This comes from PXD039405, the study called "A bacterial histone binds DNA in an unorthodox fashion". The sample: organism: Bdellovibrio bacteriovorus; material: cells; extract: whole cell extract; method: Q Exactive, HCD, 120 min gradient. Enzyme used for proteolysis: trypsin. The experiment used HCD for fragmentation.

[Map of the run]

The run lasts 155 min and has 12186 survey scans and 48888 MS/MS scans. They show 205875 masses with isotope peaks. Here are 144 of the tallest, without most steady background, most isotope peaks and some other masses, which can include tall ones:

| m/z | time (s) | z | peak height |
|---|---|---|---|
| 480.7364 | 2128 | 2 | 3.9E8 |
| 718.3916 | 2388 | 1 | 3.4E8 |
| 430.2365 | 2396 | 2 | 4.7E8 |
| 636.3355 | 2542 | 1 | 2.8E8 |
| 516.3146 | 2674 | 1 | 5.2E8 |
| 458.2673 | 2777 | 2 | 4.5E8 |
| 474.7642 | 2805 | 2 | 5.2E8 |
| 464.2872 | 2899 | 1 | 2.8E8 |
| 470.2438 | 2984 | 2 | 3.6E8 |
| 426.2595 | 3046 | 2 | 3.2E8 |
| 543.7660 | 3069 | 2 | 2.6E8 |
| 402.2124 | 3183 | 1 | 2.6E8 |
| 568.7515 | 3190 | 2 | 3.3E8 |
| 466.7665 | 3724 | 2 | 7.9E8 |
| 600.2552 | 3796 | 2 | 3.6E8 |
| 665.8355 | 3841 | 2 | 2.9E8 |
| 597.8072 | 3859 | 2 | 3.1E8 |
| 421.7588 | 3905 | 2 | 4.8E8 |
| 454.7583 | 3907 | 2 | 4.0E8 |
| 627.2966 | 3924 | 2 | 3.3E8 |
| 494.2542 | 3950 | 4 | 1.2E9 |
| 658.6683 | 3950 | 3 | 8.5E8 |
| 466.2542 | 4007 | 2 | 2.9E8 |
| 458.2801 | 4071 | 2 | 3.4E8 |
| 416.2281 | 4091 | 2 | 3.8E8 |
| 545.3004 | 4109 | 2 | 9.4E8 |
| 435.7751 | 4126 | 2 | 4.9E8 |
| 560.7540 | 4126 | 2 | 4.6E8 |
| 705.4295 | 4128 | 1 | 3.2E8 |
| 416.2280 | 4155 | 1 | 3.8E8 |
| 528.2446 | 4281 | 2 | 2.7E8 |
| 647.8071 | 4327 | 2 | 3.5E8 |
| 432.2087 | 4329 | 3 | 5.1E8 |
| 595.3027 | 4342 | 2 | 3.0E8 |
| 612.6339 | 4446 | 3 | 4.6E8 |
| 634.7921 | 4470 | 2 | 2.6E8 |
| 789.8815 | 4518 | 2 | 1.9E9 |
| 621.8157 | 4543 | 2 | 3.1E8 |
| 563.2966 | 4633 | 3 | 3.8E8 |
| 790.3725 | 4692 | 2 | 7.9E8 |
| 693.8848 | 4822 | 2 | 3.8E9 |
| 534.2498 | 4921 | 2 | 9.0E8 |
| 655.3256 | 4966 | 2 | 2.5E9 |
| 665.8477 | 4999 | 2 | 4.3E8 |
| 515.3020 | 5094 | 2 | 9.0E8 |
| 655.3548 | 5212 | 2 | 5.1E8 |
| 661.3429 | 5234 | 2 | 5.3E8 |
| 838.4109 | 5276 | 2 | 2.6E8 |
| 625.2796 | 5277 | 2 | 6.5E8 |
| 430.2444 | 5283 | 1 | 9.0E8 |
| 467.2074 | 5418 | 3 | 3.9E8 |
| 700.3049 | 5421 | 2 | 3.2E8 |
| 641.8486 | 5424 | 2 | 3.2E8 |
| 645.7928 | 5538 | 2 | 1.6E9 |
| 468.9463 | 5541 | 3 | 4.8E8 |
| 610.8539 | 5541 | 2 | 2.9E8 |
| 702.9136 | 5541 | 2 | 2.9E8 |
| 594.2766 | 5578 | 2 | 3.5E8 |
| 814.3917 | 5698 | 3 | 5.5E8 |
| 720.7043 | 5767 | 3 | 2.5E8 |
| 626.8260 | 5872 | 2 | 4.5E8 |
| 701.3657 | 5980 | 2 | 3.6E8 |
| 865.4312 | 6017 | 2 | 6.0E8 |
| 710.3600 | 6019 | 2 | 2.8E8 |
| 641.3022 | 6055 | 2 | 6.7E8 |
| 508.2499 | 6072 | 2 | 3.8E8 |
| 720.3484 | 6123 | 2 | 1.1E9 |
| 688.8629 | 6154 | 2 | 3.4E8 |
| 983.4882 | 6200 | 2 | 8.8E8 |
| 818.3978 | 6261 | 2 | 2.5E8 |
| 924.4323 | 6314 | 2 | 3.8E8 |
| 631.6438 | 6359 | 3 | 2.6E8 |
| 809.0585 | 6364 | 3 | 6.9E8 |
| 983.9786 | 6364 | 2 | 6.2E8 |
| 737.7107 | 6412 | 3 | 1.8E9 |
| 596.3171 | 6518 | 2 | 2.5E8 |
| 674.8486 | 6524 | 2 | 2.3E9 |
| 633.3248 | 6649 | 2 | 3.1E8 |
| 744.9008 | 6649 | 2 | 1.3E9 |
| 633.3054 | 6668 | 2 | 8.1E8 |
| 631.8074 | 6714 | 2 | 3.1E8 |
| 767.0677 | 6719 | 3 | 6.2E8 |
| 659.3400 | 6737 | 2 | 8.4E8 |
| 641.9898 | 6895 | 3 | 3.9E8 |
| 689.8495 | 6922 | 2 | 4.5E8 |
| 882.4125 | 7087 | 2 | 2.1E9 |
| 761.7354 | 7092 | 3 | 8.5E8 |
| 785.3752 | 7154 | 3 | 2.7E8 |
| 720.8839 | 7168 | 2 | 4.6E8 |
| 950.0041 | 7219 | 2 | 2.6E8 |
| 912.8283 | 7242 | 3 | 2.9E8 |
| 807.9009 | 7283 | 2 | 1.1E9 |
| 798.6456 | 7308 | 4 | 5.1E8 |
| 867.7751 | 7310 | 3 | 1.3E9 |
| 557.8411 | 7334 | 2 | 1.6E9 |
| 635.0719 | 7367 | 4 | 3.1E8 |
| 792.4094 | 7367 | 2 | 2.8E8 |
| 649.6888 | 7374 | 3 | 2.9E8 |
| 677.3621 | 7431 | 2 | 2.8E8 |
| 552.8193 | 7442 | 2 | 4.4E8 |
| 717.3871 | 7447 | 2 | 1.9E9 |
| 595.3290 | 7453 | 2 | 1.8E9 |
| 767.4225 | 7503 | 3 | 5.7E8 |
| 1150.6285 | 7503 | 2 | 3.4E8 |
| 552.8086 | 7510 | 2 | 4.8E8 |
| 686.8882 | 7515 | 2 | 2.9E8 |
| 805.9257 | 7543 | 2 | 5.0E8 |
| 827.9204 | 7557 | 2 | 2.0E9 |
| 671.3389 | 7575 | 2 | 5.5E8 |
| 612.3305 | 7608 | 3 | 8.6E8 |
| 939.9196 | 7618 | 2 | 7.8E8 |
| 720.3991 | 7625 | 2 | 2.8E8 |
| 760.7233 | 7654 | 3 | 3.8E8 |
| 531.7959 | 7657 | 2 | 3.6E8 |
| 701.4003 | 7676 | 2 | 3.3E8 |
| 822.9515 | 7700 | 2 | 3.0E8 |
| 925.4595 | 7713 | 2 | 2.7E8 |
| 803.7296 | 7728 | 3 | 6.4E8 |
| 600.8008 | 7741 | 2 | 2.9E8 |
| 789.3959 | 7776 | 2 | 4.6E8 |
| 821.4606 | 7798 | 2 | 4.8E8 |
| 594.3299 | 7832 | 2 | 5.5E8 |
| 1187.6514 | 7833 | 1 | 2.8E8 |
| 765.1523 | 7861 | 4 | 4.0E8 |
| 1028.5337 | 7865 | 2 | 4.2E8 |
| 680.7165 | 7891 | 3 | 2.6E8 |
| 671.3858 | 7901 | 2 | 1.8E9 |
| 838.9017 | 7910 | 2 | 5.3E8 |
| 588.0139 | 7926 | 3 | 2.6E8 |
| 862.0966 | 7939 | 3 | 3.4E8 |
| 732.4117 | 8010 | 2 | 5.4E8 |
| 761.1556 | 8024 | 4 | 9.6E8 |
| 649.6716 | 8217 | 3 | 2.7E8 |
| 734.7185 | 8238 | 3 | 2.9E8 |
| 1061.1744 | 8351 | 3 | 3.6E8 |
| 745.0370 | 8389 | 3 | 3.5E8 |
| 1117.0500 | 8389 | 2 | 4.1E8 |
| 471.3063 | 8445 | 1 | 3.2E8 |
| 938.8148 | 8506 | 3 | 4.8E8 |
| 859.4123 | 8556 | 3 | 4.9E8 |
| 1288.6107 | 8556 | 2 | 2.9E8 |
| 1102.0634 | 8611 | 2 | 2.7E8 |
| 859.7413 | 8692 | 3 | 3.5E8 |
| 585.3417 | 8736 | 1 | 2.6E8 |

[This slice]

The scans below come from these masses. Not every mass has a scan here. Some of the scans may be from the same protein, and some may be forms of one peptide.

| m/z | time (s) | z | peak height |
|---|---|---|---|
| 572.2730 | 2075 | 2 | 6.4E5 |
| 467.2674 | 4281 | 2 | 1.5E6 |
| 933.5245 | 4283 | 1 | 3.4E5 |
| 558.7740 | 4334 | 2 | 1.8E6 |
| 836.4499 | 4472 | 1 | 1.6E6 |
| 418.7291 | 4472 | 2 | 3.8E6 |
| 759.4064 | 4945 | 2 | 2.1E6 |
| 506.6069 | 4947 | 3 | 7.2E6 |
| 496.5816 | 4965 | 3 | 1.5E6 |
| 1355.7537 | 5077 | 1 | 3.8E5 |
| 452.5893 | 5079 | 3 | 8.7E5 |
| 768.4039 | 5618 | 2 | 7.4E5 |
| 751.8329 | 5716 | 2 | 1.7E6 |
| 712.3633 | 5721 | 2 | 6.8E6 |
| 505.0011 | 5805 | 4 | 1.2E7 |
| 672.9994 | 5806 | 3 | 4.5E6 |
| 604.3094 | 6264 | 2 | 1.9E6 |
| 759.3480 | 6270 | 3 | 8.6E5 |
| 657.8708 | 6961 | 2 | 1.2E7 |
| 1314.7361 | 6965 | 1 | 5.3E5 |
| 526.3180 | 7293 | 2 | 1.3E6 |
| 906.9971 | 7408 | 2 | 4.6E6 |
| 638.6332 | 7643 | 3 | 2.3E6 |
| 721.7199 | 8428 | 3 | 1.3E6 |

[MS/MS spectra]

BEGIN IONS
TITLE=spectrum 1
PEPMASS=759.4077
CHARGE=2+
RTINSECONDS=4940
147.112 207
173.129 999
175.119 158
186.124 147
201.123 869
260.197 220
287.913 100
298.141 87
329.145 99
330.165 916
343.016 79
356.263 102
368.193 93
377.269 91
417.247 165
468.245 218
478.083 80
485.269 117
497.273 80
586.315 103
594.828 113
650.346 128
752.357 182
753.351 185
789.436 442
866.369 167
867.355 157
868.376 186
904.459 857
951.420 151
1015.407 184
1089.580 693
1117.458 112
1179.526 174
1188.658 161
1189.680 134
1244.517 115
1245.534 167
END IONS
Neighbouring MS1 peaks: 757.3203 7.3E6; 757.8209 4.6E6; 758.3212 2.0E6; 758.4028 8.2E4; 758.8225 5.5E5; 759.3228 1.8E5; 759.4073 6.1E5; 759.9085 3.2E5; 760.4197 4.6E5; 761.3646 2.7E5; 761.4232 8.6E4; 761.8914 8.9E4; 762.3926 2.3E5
Peptide: SLEVGKN(+0.98)GETLELK
Certainty: 0.99
From: DUF2796 domain-containing protein (Bd1110, Q6MNX0)
Annotation:
a2 173.13
b3 330.17
b2 201.12
y8 904.46
y10 1089.58
y7 789.44
y2 260.20
b5-H2O 468.25
y1 147.11
y11 1188.66
internal GK 186.12
y12-H2O++ 650.35
y11++ 594.83
y11-NH3++ 586.32

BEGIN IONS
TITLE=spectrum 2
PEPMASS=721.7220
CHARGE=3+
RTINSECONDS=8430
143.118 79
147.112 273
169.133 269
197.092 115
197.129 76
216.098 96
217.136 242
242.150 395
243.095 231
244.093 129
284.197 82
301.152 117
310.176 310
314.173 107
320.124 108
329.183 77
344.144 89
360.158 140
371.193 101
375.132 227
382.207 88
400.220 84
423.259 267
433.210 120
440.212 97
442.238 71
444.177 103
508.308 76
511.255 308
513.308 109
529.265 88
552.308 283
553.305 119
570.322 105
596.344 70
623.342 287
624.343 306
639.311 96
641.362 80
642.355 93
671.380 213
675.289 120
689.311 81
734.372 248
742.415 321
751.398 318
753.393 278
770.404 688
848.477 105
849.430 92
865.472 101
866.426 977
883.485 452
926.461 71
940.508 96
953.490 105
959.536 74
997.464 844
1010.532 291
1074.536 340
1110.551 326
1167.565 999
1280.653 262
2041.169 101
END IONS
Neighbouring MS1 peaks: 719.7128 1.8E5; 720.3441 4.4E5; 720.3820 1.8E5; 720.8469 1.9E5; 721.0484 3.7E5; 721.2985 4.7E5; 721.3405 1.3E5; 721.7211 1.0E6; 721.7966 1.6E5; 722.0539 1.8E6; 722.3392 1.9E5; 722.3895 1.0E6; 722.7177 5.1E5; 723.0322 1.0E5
Peptide: LQSALGAELLGLMDQAELYK
Certainty: 0.90
From: Uncharacterized protein (Bd3761, Q6MH04)
Annotation:
y10 1167.57
y7 866.43
y8 997.46
b8 770.40
b9 883.49
b2 242.15
y9 1110.55
y6 751.40
y2 310.18
y5 623.34
y4 552.31
y1 147.11
y3 423.26
y11 1280.65
y6-NH3 734.37
internal MDQ 375.13
internal LMD 360.16
internal DQ 244.09
b5 513.31
internal AEL 314.17
b6 570.32
b9-H2O 865.47
internal LGAE 371.19
internal QS 216.10
b4-H2O 382.21
b4 400.22
internal LLG 284.20
b7 641.36
b3 329.18

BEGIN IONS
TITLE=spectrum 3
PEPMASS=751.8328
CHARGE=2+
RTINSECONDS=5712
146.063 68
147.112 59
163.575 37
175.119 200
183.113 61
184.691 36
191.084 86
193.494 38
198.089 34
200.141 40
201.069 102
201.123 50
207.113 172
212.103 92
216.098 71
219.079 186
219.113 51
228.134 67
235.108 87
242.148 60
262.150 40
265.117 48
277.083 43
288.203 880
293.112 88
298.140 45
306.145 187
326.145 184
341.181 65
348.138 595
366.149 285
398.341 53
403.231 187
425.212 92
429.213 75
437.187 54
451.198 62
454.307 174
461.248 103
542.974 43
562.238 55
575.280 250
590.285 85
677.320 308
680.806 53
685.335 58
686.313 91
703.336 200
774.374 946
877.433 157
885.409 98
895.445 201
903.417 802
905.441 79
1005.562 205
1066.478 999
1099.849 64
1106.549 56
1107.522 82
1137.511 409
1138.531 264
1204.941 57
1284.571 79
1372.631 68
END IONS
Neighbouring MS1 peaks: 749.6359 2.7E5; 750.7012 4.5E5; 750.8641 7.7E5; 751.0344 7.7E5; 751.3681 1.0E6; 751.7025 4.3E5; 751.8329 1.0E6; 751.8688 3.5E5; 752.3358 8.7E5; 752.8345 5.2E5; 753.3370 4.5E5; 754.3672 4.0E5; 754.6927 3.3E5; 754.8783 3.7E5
Peptide: MSFAYEAQGDDLR
Certainty: 0.99
From: Uncharacterized protein (Bd3761, Q6MH04)
Annotation:
y9 1066.48
y7 774.37
y2 288.20
y8 903.42
b3-H2O 348.14
y10 1137.51
b3 366.15
y5 575.28
y1 175.12
y6 703.34
internal SFA 306.15
y3 403.23
b2 219.08
internal SF-CO 207.11
b2-H2O 201.07
y8-H2O 885.41
y12++ 686.31
internal YE 293.11
internal SF 235.11
a2 191.08
y11 1284.57
y6-H2O 685.34
b4 437.19
internal FA 219.11
internal YE-CO 265.12
Another precursor seems to contribute: LDSAVTNLNNTTTNLSEAQSR/3 at m/z 750.37, with y2 262.15, y4 461.25, y5 590.29, y6 677.32, y10 1106.55

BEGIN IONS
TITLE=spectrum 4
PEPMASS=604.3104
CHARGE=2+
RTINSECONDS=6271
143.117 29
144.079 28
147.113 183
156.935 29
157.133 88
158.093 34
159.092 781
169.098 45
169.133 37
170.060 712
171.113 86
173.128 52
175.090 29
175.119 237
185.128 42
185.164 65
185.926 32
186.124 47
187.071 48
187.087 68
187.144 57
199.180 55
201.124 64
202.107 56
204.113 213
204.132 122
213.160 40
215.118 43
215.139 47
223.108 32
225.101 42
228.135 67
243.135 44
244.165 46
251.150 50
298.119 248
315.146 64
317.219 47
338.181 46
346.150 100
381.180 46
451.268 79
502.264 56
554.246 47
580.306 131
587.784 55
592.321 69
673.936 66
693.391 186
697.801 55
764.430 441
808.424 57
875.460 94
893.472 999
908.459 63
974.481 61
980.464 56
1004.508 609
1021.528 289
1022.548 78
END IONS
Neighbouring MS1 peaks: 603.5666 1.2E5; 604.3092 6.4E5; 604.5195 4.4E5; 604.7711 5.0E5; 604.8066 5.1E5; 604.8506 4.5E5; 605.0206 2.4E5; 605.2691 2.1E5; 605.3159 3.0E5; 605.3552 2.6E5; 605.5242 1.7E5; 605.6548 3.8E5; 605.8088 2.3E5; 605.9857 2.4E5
Peptide: WQEALELYR
Certainty: 0.99
From: Uncharacterized protein (Bd3761, Q6MH04)
Annotation:
y7 893.47
imm(W) 159.09
y8-NH3 1004.51
y6 764.43
y8 1021.53
b2-NH3 298.12
y1 175.12
y5 693.39
y4 580.31
y7-H2O 875.46
internal AL-CO 157.13
y3 451.27
b2 315.15
y8-H2O++ 502.26
internal LE-CO 215.14
y2 338.18
internal LE 243.14
internal AL 185.13
y1-NH3 158.09

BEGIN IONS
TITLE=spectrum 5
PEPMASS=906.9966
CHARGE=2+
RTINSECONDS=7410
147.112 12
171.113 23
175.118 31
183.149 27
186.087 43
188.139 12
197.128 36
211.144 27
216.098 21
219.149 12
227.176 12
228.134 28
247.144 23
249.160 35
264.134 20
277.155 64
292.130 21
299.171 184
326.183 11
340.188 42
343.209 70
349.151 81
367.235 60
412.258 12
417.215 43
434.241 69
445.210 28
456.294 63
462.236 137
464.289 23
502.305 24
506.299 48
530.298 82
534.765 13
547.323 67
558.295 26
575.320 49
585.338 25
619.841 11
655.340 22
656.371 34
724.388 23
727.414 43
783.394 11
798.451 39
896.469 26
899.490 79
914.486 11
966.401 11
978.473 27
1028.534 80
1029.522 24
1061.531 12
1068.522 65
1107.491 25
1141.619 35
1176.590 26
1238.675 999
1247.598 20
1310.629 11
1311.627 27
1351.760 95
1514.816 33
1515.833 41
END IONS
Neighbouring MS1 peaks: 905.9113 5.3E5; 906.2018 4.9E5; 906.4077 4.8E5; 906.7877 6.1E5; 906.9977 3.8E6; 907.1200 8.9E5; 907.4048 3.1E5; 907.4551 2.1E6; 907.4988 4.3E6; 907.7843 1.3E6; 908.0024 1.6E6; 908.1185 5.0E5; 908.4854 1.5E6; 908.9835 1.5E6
Peptide: LGQYLPLETAAAEIPAR
Certainty: 0.99
From: Uncharacterized protein (Bd3761, Q6MH04)
Annotation:
y12 1238.68
b3 299.17
b4 462.24
y13 1351.76
internal GQY 349.15
y10 1028.53
y9 899.49
y3 343.21
a4 434.24
a5 547.32
internal YL 277.16
y4 456.29
b5 575.32
internal GQ 186.09
y7 727.41
internal PLE 340.19
y8 798.45
y11 1141.62
internal YL-CO 249.16
y6 656.37
y14 1514.82
y1 175.12
b4-NH3 445.21
internal LP 211.14
internal LP-CO 183.15
b5-NH3 558.30
y5 585.34
b2 171.11
b6-NH3 655.34
internal QY 292.13
internal QY-CO 264.13
y3-NH3 326.18
y12++ 619.84
b8 914.49
Another precursor seems to contribute: VPLEDGISQEINLANFSTM(+15.99)HPVYK/3 at m/z 906.79, with y1 147.11, b2 197.13, y4 506.30, b7 724.39, y8 978.47, b10 1068.52, y11 1310.63

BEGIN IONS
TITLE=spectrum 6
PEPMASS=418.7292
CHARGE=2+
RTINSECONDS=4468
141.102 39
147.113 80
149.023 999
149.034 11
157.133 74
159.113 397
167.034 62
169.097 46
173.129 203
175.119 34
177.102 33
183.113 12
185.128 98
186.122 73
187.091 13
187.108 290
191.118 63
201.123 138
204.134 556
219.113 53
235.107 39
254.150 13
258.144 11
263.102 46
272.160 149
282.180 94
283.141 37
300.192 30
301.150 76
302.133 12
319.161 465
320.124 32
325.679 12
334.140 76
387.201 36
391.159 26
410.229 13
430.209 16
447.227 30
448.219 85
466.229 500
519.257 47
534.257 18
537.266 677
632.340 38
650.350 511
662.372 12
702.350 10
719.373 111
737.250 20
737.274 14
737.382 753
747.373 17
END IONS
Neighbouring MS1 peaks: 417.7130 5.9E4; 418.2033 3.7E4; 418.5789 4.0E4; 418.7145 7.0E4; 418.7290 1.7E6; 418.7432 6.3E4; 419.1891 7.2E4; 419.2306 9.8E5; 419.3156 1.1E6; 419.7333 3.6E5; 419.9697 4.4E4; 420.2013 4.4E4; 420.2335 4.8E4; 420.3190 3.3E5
Peptide: VSLAFDGK
Certainty: 0.99
From: DUF2796 domain-containing protein (Bd1110, Q6MNX0)
Annotation:
y7 737.38
y5 537.27
y2 204.13
y6 650.35
y4 466.23
y3 319.16
a2 159.11
b2 187.11
internal SL-CO 173.13
internal SLA 272.16
internal SL 201.12
y7-H2O 719.37
internal LA 185.13
b3-H2O 282.18
y4-H2O 448.22
y1 147.11
internal AFD 334.14
y3-H2O 301.15
internal LA-CO 157.13
y2-H2O 186.12
internal AF-CO 191.12
internal AF 219.11
y5-H2O 519.26
b2-H2O 169.10
internal FD 263.10
internal FD-CO 235.11
y6-H2O 632.34
internal FDG 320.12
b3 300.19
internal LAFD 447.23
internal AFDG 391.16
internal SLA-H2O 254.15
internal SL-H2O 183.11
y6++ 325.68
y3-NH3 302.13

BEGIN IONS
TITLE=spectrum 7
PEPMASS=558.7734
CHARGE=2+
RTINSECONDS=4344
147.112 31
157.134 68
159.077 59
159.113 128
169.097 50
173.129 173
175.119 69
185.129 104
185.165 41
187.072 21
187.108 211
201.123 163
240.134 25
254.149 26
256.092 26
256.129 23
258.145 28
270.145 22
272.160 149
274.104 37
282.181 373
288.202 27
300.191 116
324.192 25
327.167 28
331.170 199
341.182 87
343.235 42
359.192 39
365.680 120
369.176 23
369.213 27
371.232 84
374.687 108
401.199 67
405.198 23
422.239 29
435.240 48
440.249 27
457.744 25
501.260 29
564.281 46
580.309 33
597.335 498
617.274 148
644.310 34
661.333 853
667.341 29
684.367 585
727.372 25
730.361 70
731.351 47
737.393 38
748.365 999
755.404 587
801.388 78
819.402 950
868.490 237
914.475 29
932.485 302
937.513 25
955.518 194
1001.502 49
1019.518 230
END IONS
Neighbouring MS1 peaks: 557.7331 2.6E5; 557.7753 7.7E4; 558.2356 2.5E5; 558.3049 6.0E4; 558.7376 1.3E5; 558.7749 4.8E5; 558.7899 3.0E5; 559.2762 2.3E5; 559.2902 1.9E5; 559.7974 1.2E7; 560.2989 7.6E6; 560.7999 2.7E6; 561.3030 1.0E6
Peptide: ADSLLPDEEK
Certainty: 0.90
From: Uncharacterized protein (Bd3761, Q6MH04)
Annotation:
b6 597.34
y5 617.27
y6++ 365.68
y6 730.36
a2 159.08
b3 274.10
y1 147.11
y2-H2O 258.15
b3-H2O 256.09
b4-H2O 369.18
y3 405.20
b2 187.07

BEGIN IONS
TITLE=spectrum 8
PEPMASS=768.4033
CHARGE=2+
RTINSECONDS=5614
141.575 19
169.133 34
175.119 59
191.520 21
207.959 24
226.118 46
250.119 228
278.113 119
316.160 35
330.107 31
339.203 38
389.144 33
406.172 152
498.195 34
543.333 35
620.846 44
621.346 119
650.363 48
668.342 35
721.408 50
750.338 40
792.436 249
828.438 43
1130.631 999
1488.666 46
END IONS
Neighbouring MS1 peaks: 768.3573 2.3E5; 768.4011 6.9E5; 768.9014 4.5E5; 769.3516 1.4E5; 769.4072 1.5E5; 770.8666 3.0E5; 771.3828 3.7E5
Peptide: NYQPQIAAQALYR
Certainty: 0.99
From: Uncharacterized protein (Bd3761, Q6MH04)
Annotation:
y10 1130.63
y7 792.44
a2 250.12
b3 406.17
b2 278.11
y1 175.12
y5 650.36
internal QP 226.12
internal PQI 339.20
b3-NH3 389.14

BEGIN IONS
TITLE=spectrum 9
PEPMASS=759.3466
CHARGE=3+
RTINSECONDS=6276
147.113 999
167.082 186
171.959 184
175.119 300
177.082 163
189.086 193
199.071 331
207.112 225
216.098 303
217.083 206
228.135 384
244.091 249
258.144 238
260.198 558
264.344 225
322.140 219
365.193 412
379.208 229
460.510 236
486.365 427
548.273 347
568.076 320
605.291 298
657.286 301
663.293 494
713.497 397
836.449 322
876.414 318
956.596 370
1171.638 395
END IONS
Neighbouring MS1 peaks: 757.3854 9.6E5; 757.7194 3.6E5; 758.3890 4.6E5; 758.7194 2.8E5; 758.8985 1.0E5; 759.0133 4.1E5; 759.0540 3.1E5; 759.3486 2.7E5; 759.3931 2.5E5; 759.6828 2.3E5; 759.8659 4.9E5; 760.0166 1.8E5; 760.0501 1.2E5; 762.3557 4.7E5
Peptide: no peptide assigned

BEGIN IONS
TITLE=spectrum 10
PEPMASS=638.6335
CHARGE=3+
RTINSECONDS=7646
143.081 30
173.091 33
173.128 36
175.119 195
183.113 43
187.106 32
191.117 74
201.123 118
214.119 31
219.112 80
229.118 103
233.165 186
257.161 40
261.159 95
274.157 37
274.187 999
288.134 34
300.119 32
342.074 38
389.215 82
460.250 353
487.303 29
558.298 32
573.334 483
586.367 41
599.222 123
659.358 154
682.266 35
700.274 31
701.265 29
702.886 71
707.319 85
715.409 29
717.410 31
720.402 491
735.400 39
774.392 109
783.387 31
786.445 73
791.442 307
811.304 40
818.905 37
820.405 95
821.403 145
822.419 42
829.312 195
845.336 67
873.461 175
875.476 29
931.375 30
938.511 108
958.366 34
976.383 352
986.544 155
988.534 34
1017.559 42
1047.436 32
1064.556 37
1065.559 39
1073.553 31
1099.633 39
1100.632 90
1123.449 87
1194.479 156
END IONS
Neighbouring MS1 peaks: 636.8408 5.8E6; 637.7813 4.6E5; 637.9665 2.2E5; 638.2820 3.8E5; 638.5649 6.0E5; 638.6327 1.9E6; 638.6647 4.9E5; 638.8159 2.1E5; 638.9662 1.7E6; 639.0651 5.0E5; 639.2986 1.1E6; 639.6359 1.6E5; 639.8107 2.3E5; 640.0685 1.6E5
Peptide: MNSHETEFFAFLADVR
Certainty: 0.99
From: Uncharacterized protein (Bd3761, Q6MH04)
Annotation:
y2 274.19
y6 720.40
y5 573.33
y4 460.25
b8 976.38
y7 791.44
y1 175.12
b7 829.31
internal FL-CO 233.17
b10 1194.48
b5 599.22
y8 938.51
internal FL 261.16
b9 1123.45
y3 389.22
internal FA 219.11
internal FA-CO 191.12
b7-H2O 811.30
y2-NH3 257.16
b6-H2O 682.27
b8-H2O 958.37
b5++ 300.12
b6 700.27

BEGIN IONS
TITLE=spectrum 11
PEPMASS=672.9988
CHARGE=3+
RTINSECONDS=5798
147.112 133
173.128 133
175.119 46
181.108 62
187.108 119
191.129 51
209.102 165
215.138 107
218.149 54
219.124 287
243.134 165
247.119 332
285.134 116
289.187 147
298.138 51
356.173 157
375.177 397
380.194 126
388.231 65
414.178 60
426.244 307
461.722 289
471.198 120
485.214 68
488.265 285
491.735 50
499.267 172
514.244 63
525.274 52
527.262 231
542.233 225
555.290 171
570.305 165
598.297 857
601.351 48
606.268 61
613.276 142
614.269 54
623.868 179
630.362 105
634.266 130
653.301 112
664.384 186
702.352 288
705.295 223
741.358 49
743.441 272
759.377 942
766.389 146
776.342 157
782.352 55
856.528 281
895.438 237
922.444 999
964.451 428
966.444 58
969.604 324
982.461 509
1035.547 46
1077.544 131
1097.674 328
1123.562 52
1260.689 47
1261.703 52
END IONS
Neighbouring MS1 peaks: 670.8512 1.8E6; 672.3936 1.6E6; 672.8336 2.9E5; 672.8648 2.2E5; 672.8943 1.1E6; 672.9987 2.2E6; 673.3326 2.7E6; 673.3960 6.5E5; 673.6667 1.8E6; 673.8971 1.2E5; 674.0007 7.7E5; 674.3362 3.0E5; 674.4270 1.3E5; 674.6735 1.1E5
Peptide: LEFHAPAESIYGFEHAAK
Certainty: 0.99
From: DUF2796 domain-containing protein (Bd1110, Q6MNX0)
Annotation:
y8 922.44
y7 759.38
b5 598.30
b9 982.46
b9-H2O 964.45
y4 426.24
y8++ 461.72
y6 702.35
b8 895.44
b4 527.26
a4 499.27
y5 555.29
b2 243.13
internal HA 209.10
a5 570.31
internal FHA 356.17
y3 289.19
b7 766.39
y1 147.11
b10-H2O 1077.54
y7++ 380.19
internal GFEH 471.20
internal FH 285.13
y12-NH3++ 653.30
a2 215.14
internal EFHA 485.21
internal HA-CO 181.11
internal EFH 414.18
y2 218.15
internal PAE 298.14
b9++ 491.74
y7-H2O 741.36

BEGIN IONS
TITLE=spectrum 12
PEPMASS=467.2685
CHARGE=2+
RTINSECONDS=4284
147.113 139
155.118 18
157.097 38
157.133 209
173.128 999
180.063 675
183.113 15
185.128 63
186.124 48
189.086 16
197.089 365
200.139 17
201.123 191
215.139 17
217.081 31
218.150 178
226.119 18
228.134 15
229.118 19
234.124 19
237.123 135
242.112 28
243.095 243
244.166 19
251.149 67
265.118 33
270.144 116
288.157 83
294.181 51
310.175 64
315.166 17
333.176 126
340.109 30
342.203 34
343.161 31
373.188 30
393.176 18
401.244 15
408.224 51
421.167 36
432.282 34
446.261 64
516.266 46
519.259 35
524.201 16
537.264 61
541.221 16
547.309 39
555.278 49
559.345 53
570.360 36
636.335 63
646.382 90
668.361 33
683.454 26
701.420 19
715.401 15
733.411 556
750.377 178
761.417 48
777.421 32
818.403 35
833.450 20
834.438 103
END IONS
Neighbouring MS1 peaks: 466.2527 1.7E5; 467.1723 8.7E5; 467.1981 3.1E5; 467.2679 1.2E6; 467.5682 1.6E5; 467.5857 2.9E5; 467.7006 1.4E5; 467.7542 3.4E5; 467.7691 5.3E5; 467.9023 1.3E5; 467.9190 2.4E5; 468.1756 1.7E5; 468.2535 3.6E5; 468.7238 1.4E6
Peptide: TVSSLLDAK
Certainty: 0.99
From: Uncharacterized protein (Bd3761, Q6MH04)
Annotation:
a2 173.13
y7 733.41
b2 201.12
y2 218.15
y1 147.11
y3 333.18
b3-H2O 270.14
y6 646.38
b3 288.16
y4 446.26
y5 559.35
y8-NH3++ 408.22
internal LLD 342.20
internal LD 229.12
y3-H2O 315.17
y2-H2O 200.14
y7-H2O 715.40
b2-H2O 183.11

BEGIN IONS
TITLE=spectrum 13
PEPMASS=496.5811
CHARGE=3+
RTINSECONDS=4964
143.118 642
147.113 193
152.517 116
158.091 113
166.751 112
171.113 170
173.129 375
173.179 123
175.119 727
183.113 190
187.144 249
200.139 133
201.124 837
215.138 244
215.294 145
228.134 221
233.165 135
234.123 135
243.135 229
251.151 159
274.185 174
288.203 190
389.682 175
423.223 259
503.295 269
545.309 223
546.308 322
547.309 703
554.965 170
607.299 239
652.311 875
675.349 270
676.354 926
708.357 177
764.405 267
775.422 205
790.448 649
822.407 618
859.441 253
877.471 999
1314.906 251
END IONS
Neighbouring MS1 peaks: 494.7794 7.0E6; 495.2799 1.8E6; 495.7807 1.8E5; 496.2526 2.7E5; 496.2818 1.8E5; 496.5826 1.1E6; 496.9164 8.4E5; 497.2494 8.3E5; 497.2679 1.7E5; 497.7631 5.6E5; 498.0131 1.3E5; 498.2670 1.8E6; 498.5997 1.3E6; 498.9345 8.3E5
Peptide: no reliable match

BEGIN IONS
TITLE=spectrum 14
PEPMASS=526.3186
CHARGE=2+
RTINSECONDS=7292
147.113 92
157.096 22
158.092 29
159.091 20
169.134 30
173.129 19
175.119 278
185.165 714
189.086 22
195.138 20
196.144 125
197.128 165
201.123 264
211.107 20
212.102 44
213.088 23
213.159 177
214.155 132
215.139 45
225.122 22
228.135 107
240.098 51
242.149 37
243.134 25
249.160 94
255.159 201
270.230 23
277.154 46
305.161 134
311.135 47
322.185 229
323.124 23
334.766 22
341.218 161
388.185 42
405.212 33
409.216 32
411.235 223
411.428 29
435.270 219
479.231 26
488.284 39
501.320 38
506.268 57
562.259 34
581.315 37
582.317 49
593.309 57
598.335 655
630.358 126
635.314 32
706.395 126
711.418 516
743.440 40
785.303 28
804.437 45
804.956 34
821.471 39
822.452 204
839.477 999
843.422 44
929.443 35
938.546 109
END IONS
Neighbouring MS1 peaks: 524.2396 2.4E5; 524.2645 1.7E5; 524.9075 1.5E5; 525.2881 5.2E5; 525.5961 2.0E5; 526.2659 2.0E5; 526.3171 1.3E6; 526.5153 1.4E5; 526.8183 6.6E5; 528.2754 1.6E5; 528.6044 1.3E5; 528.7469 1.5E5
Peptide: LVQIYLFR
Certainty: 0.99
From: Uncharacterized protein (Bd3761, Q6MH04)
Annotation:
y6 839.48
a2 185.17
y4 598.34
y5 711.42
y1 175.12
y2 322.19
y3 435.27
y6-NH3 822.45
b2 213.16
b3 341.22
y2-NH3 305.16
internal QI-CO 214.16
y7 938.55
internal VQ 228.14
internal IY-CO 249.16
internal IY 277.15
internal QI 242.15
internal QIY 405.21
y1-NH3 158.09

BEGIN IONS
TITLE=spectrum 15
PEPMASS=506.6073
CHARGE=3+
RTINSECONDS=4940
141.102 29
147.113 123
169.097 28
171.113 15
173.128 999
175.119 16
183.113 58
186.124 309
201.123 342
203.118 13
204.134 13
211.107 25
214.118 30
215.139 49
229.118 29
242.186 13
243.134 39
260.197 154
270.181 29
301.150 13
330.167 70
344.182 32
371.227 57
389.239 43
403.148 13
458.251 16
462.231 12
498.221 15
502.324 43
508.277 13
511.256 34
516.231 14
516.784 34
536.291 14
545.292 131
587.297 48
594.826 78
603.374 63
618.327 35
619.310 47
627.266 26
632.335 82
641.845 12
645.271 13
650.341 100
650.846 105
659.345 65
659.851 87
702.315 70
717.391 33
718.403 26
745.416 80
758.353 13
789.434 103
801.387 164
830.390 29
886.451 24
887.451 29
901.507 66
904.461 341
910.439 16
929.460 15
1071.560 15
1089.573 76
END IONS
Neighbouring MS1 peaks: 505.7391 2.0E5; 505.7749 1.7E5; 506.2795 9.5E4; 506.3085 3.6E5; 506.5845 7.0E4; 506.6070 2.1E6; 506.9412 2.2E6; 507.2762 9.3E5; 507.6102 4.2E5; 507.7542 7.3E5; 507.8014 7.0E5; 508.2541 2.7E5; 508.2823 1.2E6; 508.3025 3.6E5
Same neutral mass as scan 1, in a different charge state and at about the same time. The peaks in common include that scan's b2, b3, y1, y2, y7, y8, y10 and y11++.
Peptide: SLEVGKN(+0.98)GETLELK
Certainty: 0.99
From: DUF2796 domain-containing protein (Bd1110, Q6MNX0)
Annotation:
a2 173.13
b2 201.12
y8 904.46
internal GK 186.12
y2 260.20
y10++ 545.29
y1 147.11
y12-H2O++ iso1 650.85
y7 789.43
y12-H2O++ 650.34
y12++ iso1 659.85
y11++ 594.83
y10 1089.57
b3 330.17
y12++ 659.35
y5 603.37
b2-H2O 183.11
y3-H2O 371.23
internal TL 215.14
y3 389.24
y4 502.32
internal LE 243.13
y9++ 516.78
internal ETL 344.18
internal EV 229.12
internal EV-H2O 211.11
y8-H2O 886.45
y10-H2O 1071.56
y10-H2O++ 536.29
internal GKN(+0.98) 301.15
y2-H2O 242.19
internal N(+0.98)GET 403.15

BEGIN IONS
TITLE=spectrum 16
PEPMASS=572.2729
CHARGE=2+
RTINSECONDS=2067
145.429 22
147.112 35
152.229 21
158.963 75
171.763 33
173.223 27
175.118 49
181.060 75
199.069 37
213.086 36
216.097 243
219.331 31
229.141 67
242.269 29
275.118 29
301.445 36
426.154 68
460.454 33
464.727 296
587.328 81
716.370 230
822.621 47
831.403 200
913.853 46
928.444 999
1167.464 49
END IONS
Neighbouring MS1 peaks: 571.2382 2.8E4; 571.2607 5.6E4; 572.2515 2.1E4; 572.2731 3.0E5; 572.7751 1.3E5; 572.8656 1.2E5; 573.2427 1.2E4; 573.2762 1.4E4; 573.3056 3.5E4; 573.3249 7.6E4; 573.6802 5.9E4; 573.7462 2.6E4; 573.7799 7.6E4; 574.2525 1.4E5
Peptide: SQPDENQAVR
Certainty: 0.99
From: Uncharacterized protein (Bd3761, Q6MH04)
Annotation:
y8 928.44
y8++ 464.73
b2 216.10
y6 716.37
y7 831.40
y5 587.33
y1 175.12
b2-NH3 199.07
internal PD 213.09

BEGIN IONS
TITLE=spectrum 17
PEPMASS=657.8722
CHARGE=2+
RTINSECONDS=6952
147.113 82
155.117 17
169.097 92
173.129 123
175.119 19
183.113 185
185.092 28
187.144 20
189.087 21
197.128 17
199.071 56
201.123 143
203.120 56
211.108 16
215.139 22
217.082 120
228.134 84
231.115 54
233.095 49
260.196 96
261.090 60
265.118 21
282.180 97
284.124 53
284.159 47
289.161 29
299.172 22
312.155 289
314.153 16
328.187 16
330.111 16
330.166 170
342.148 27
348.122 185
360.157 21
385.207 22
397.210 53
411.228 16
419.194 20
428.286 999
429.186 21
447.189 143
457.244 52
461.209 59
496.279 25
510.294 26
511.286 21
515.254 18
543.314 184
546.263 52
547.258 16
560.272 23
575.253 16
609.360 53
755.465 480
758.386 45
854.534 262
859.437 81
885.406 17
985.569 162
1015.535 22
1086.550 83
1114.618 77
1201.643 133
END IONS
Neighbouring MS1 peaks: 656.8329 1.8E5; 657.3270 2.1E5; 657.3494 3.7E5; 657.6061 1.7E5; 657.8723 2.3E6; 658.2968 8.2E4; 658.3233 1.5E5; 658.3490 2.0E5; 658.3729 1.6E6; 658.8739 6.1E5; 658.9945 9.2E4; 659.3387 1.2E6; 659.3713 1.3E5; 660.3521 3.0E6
Peptide: ISEMVVLDPALK
Certainty: 0.99
From: DUF2796 domain-containing protein (Bd1110, Q6MNX0)
Annotation:
y4 428.29
y7 755.47
b3-H2O 312.16
y8 854.53
b2-H2O 183.11
internal SEM 348.12
y5 543.31
b3 330.17
y9 985.57
internal SEMV 447.19
b2 201.12
y11 1201.64
a2 173.13
internal SE 217.08
internal PAL 282.18
y2 260.20
internal PA 169.10
y1 147.11
y10 1114.62
internal EM 261.09
b4 461.21
internal SE-H2O 199.07
internal MV-CO 203.12
internal MV 231.12
internal DPA 284.12
internal LDPA 397.21
internal EM-CO 233.10
internal EMV-H2O 342.15
b5 560.27
internal EMV 360.16
internal SE-CO 189.09
internal SEM-H2O 330.11
internal VLD 328.19

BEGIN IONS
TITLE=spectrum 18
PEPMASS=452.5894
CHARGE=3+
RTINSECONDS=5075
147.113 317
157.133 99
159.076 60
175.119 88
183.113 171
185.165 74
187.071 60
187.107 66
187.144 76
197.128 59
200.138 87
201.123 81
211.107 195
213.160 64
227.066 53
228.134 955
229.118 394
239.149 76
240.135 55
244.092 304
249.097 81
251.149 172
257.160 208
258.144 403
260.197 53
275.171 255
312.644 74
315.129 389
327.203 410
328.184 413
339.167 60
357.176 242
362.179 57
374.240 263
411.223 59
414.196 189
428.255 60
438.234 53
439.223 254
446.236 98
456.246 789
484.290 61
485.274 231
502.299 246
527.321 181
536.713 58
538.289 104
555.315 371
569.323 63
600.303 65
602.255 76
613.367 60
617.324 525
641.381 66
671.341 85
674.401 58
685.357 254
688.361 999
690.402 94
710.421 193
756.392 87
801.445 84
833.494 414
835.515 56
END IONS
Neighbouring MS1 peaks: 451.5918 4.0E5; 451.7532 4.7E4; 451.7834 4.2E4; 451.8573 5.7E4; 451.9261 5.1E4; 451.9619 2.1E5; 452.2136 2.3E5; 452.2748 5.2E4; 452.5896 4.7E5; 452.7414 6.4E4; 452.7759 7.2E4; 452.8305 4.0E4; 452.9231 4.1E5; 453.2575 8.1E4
Peptide: VQVEVLADQVQK
Certainty: 0.99
From: DUF2796 domain-containing protein (Bd1110, Q6MNX0)
Annotation:
y6 688.36
b2 228.13
b4 456.25
y5 617.32
internal VEV 328.18
b3 327.20
y2-NH3 258.14
internal VE 229.12
internal ADQ 315.13
b5 555.32
y1 147.11
internal DQ 244.09
y3 374.24
y2 275.17
b4-NH3 439.22
y4 502.30
internal QVE 357.18
y4-NH3 485.27
y2-H2O 257.16
b2-NH3 211.11
internal ADQV 414.20
a5 527.32
b5-NH3 538.29
a2 200.14
y6-NH3 671.34
y7 801.45
internal VE-CO 201.12
internal VL-CO 185.17
y5-NH3 600.30
internal VL 213.16
y4-H2O 484.29
internal QVE-H2O 339.17
internal AD 187.07
internal AD-CO 159.08
b4-H2O 438.23

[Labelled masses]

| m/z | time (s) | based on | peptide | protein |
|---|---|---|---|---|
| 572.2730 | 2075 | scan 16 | SQPDENQAVR | Uncharacterized protein (Q6MH04) |
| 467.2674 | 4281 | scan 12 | TVSSLLDAK | Uncharacterized protein (Q6MH04) |
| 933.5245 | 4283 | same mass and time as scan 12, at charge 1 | TVSSLLDAK | Uncharacterized protein (Q6MH04) |
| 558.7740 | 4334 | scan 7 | ADSLLPDEEK | Uncharacterized protein (Q6MH04) |
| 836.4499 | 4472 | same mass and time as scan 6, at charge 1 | VSLAFDGK | DUF2796 domain-containing protein (Q6MNX0) |
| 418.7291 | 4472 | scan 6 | VSLAFDGK | DUF2796 domain-containing protein (Q6MNX0) |
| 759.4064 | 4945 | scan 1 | SLEVGKN(+0.98)GETLELK | DUF2796 domain-containing protein (Q6MNX0) |
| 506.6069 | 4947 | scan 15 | SLEVGKN(+0.98)GETLELK | DUF2796 domain-containing protein (Q6MNX0) |
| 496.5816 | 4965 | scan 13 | unknown | - |
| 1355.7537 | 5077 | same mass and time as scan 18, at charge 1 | VQVEVLADQVQK | DUF2796 domain-containing protein (Q6MNX0) |
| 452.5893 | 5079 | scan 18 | VQVEVLADQVQK | DUF2796 domain-containing protein (Q6MNX0) |
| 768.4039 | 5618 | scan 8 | NYQPQIAAQALYR | Uncharacterized protein (Q6MH04) |
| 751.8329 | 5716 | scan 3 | MSFAYEAQGDDLR | Uncharacterized protein (Q6MH04) |
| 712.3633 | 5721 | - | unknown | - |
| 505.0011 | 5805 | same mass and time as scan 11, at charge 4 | LEFHAPAESIYGFEHAAK | DUF2796 domain-containing protein (Q6MNX0) |
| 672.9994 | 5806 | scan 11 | LEFHAPAESIYGFEHAAK | DUF2796 domain-containing protein (Q6MNX0) |
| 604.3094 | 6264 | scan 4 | WQEALELYR | Uncharacterized protein (Q6MH04) |
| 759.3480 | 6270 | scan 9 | unknown | - |
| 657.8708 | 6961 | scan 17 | ISEMVVLDPALK | DUF2796 domain-containing protein (Q6MNX0) |
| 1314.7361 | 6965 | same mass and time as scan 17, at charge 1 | ISEMVVLDPALK | DUF2796 domain-containing protein (Q6MNX0) |
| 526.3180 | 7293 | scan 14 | LVQIYLFR | Uncharacterized protein (Q6MH04) |
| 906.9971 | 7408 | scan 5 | LGQYLPLETAAAEIPAR | Uncharacterized protein (Q6MH04) |
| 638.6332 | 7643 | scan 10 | MNSHETEFFAFLADVR | Uncharacterized protein (Q6MH04) |
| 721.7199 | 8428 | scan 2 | LQSALGAELLGLMDQAELYK | Uncharacterized protein (Q6MH04) |

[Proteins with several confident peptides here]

- Scans 1, 6, 11, 15, 17 and 18: 5 peptides of DUF2796 domain-containing protein (Bd1110, Q6MNX0). These scans cover residues 32-39, 43-60, 79-90 and 140-165 of its 165 residues.
- Scans 2, 3, 4, 5, 7, 8, 10, 12, 14 and 16: 10 peptides of Uncharacterized protein (Bd3761, Q6MH04). These scans cover residues 22-31, 87-95, 103-137, 139-155, 225-232, 269-288, 295-310 and 344-353 of its 370 residues.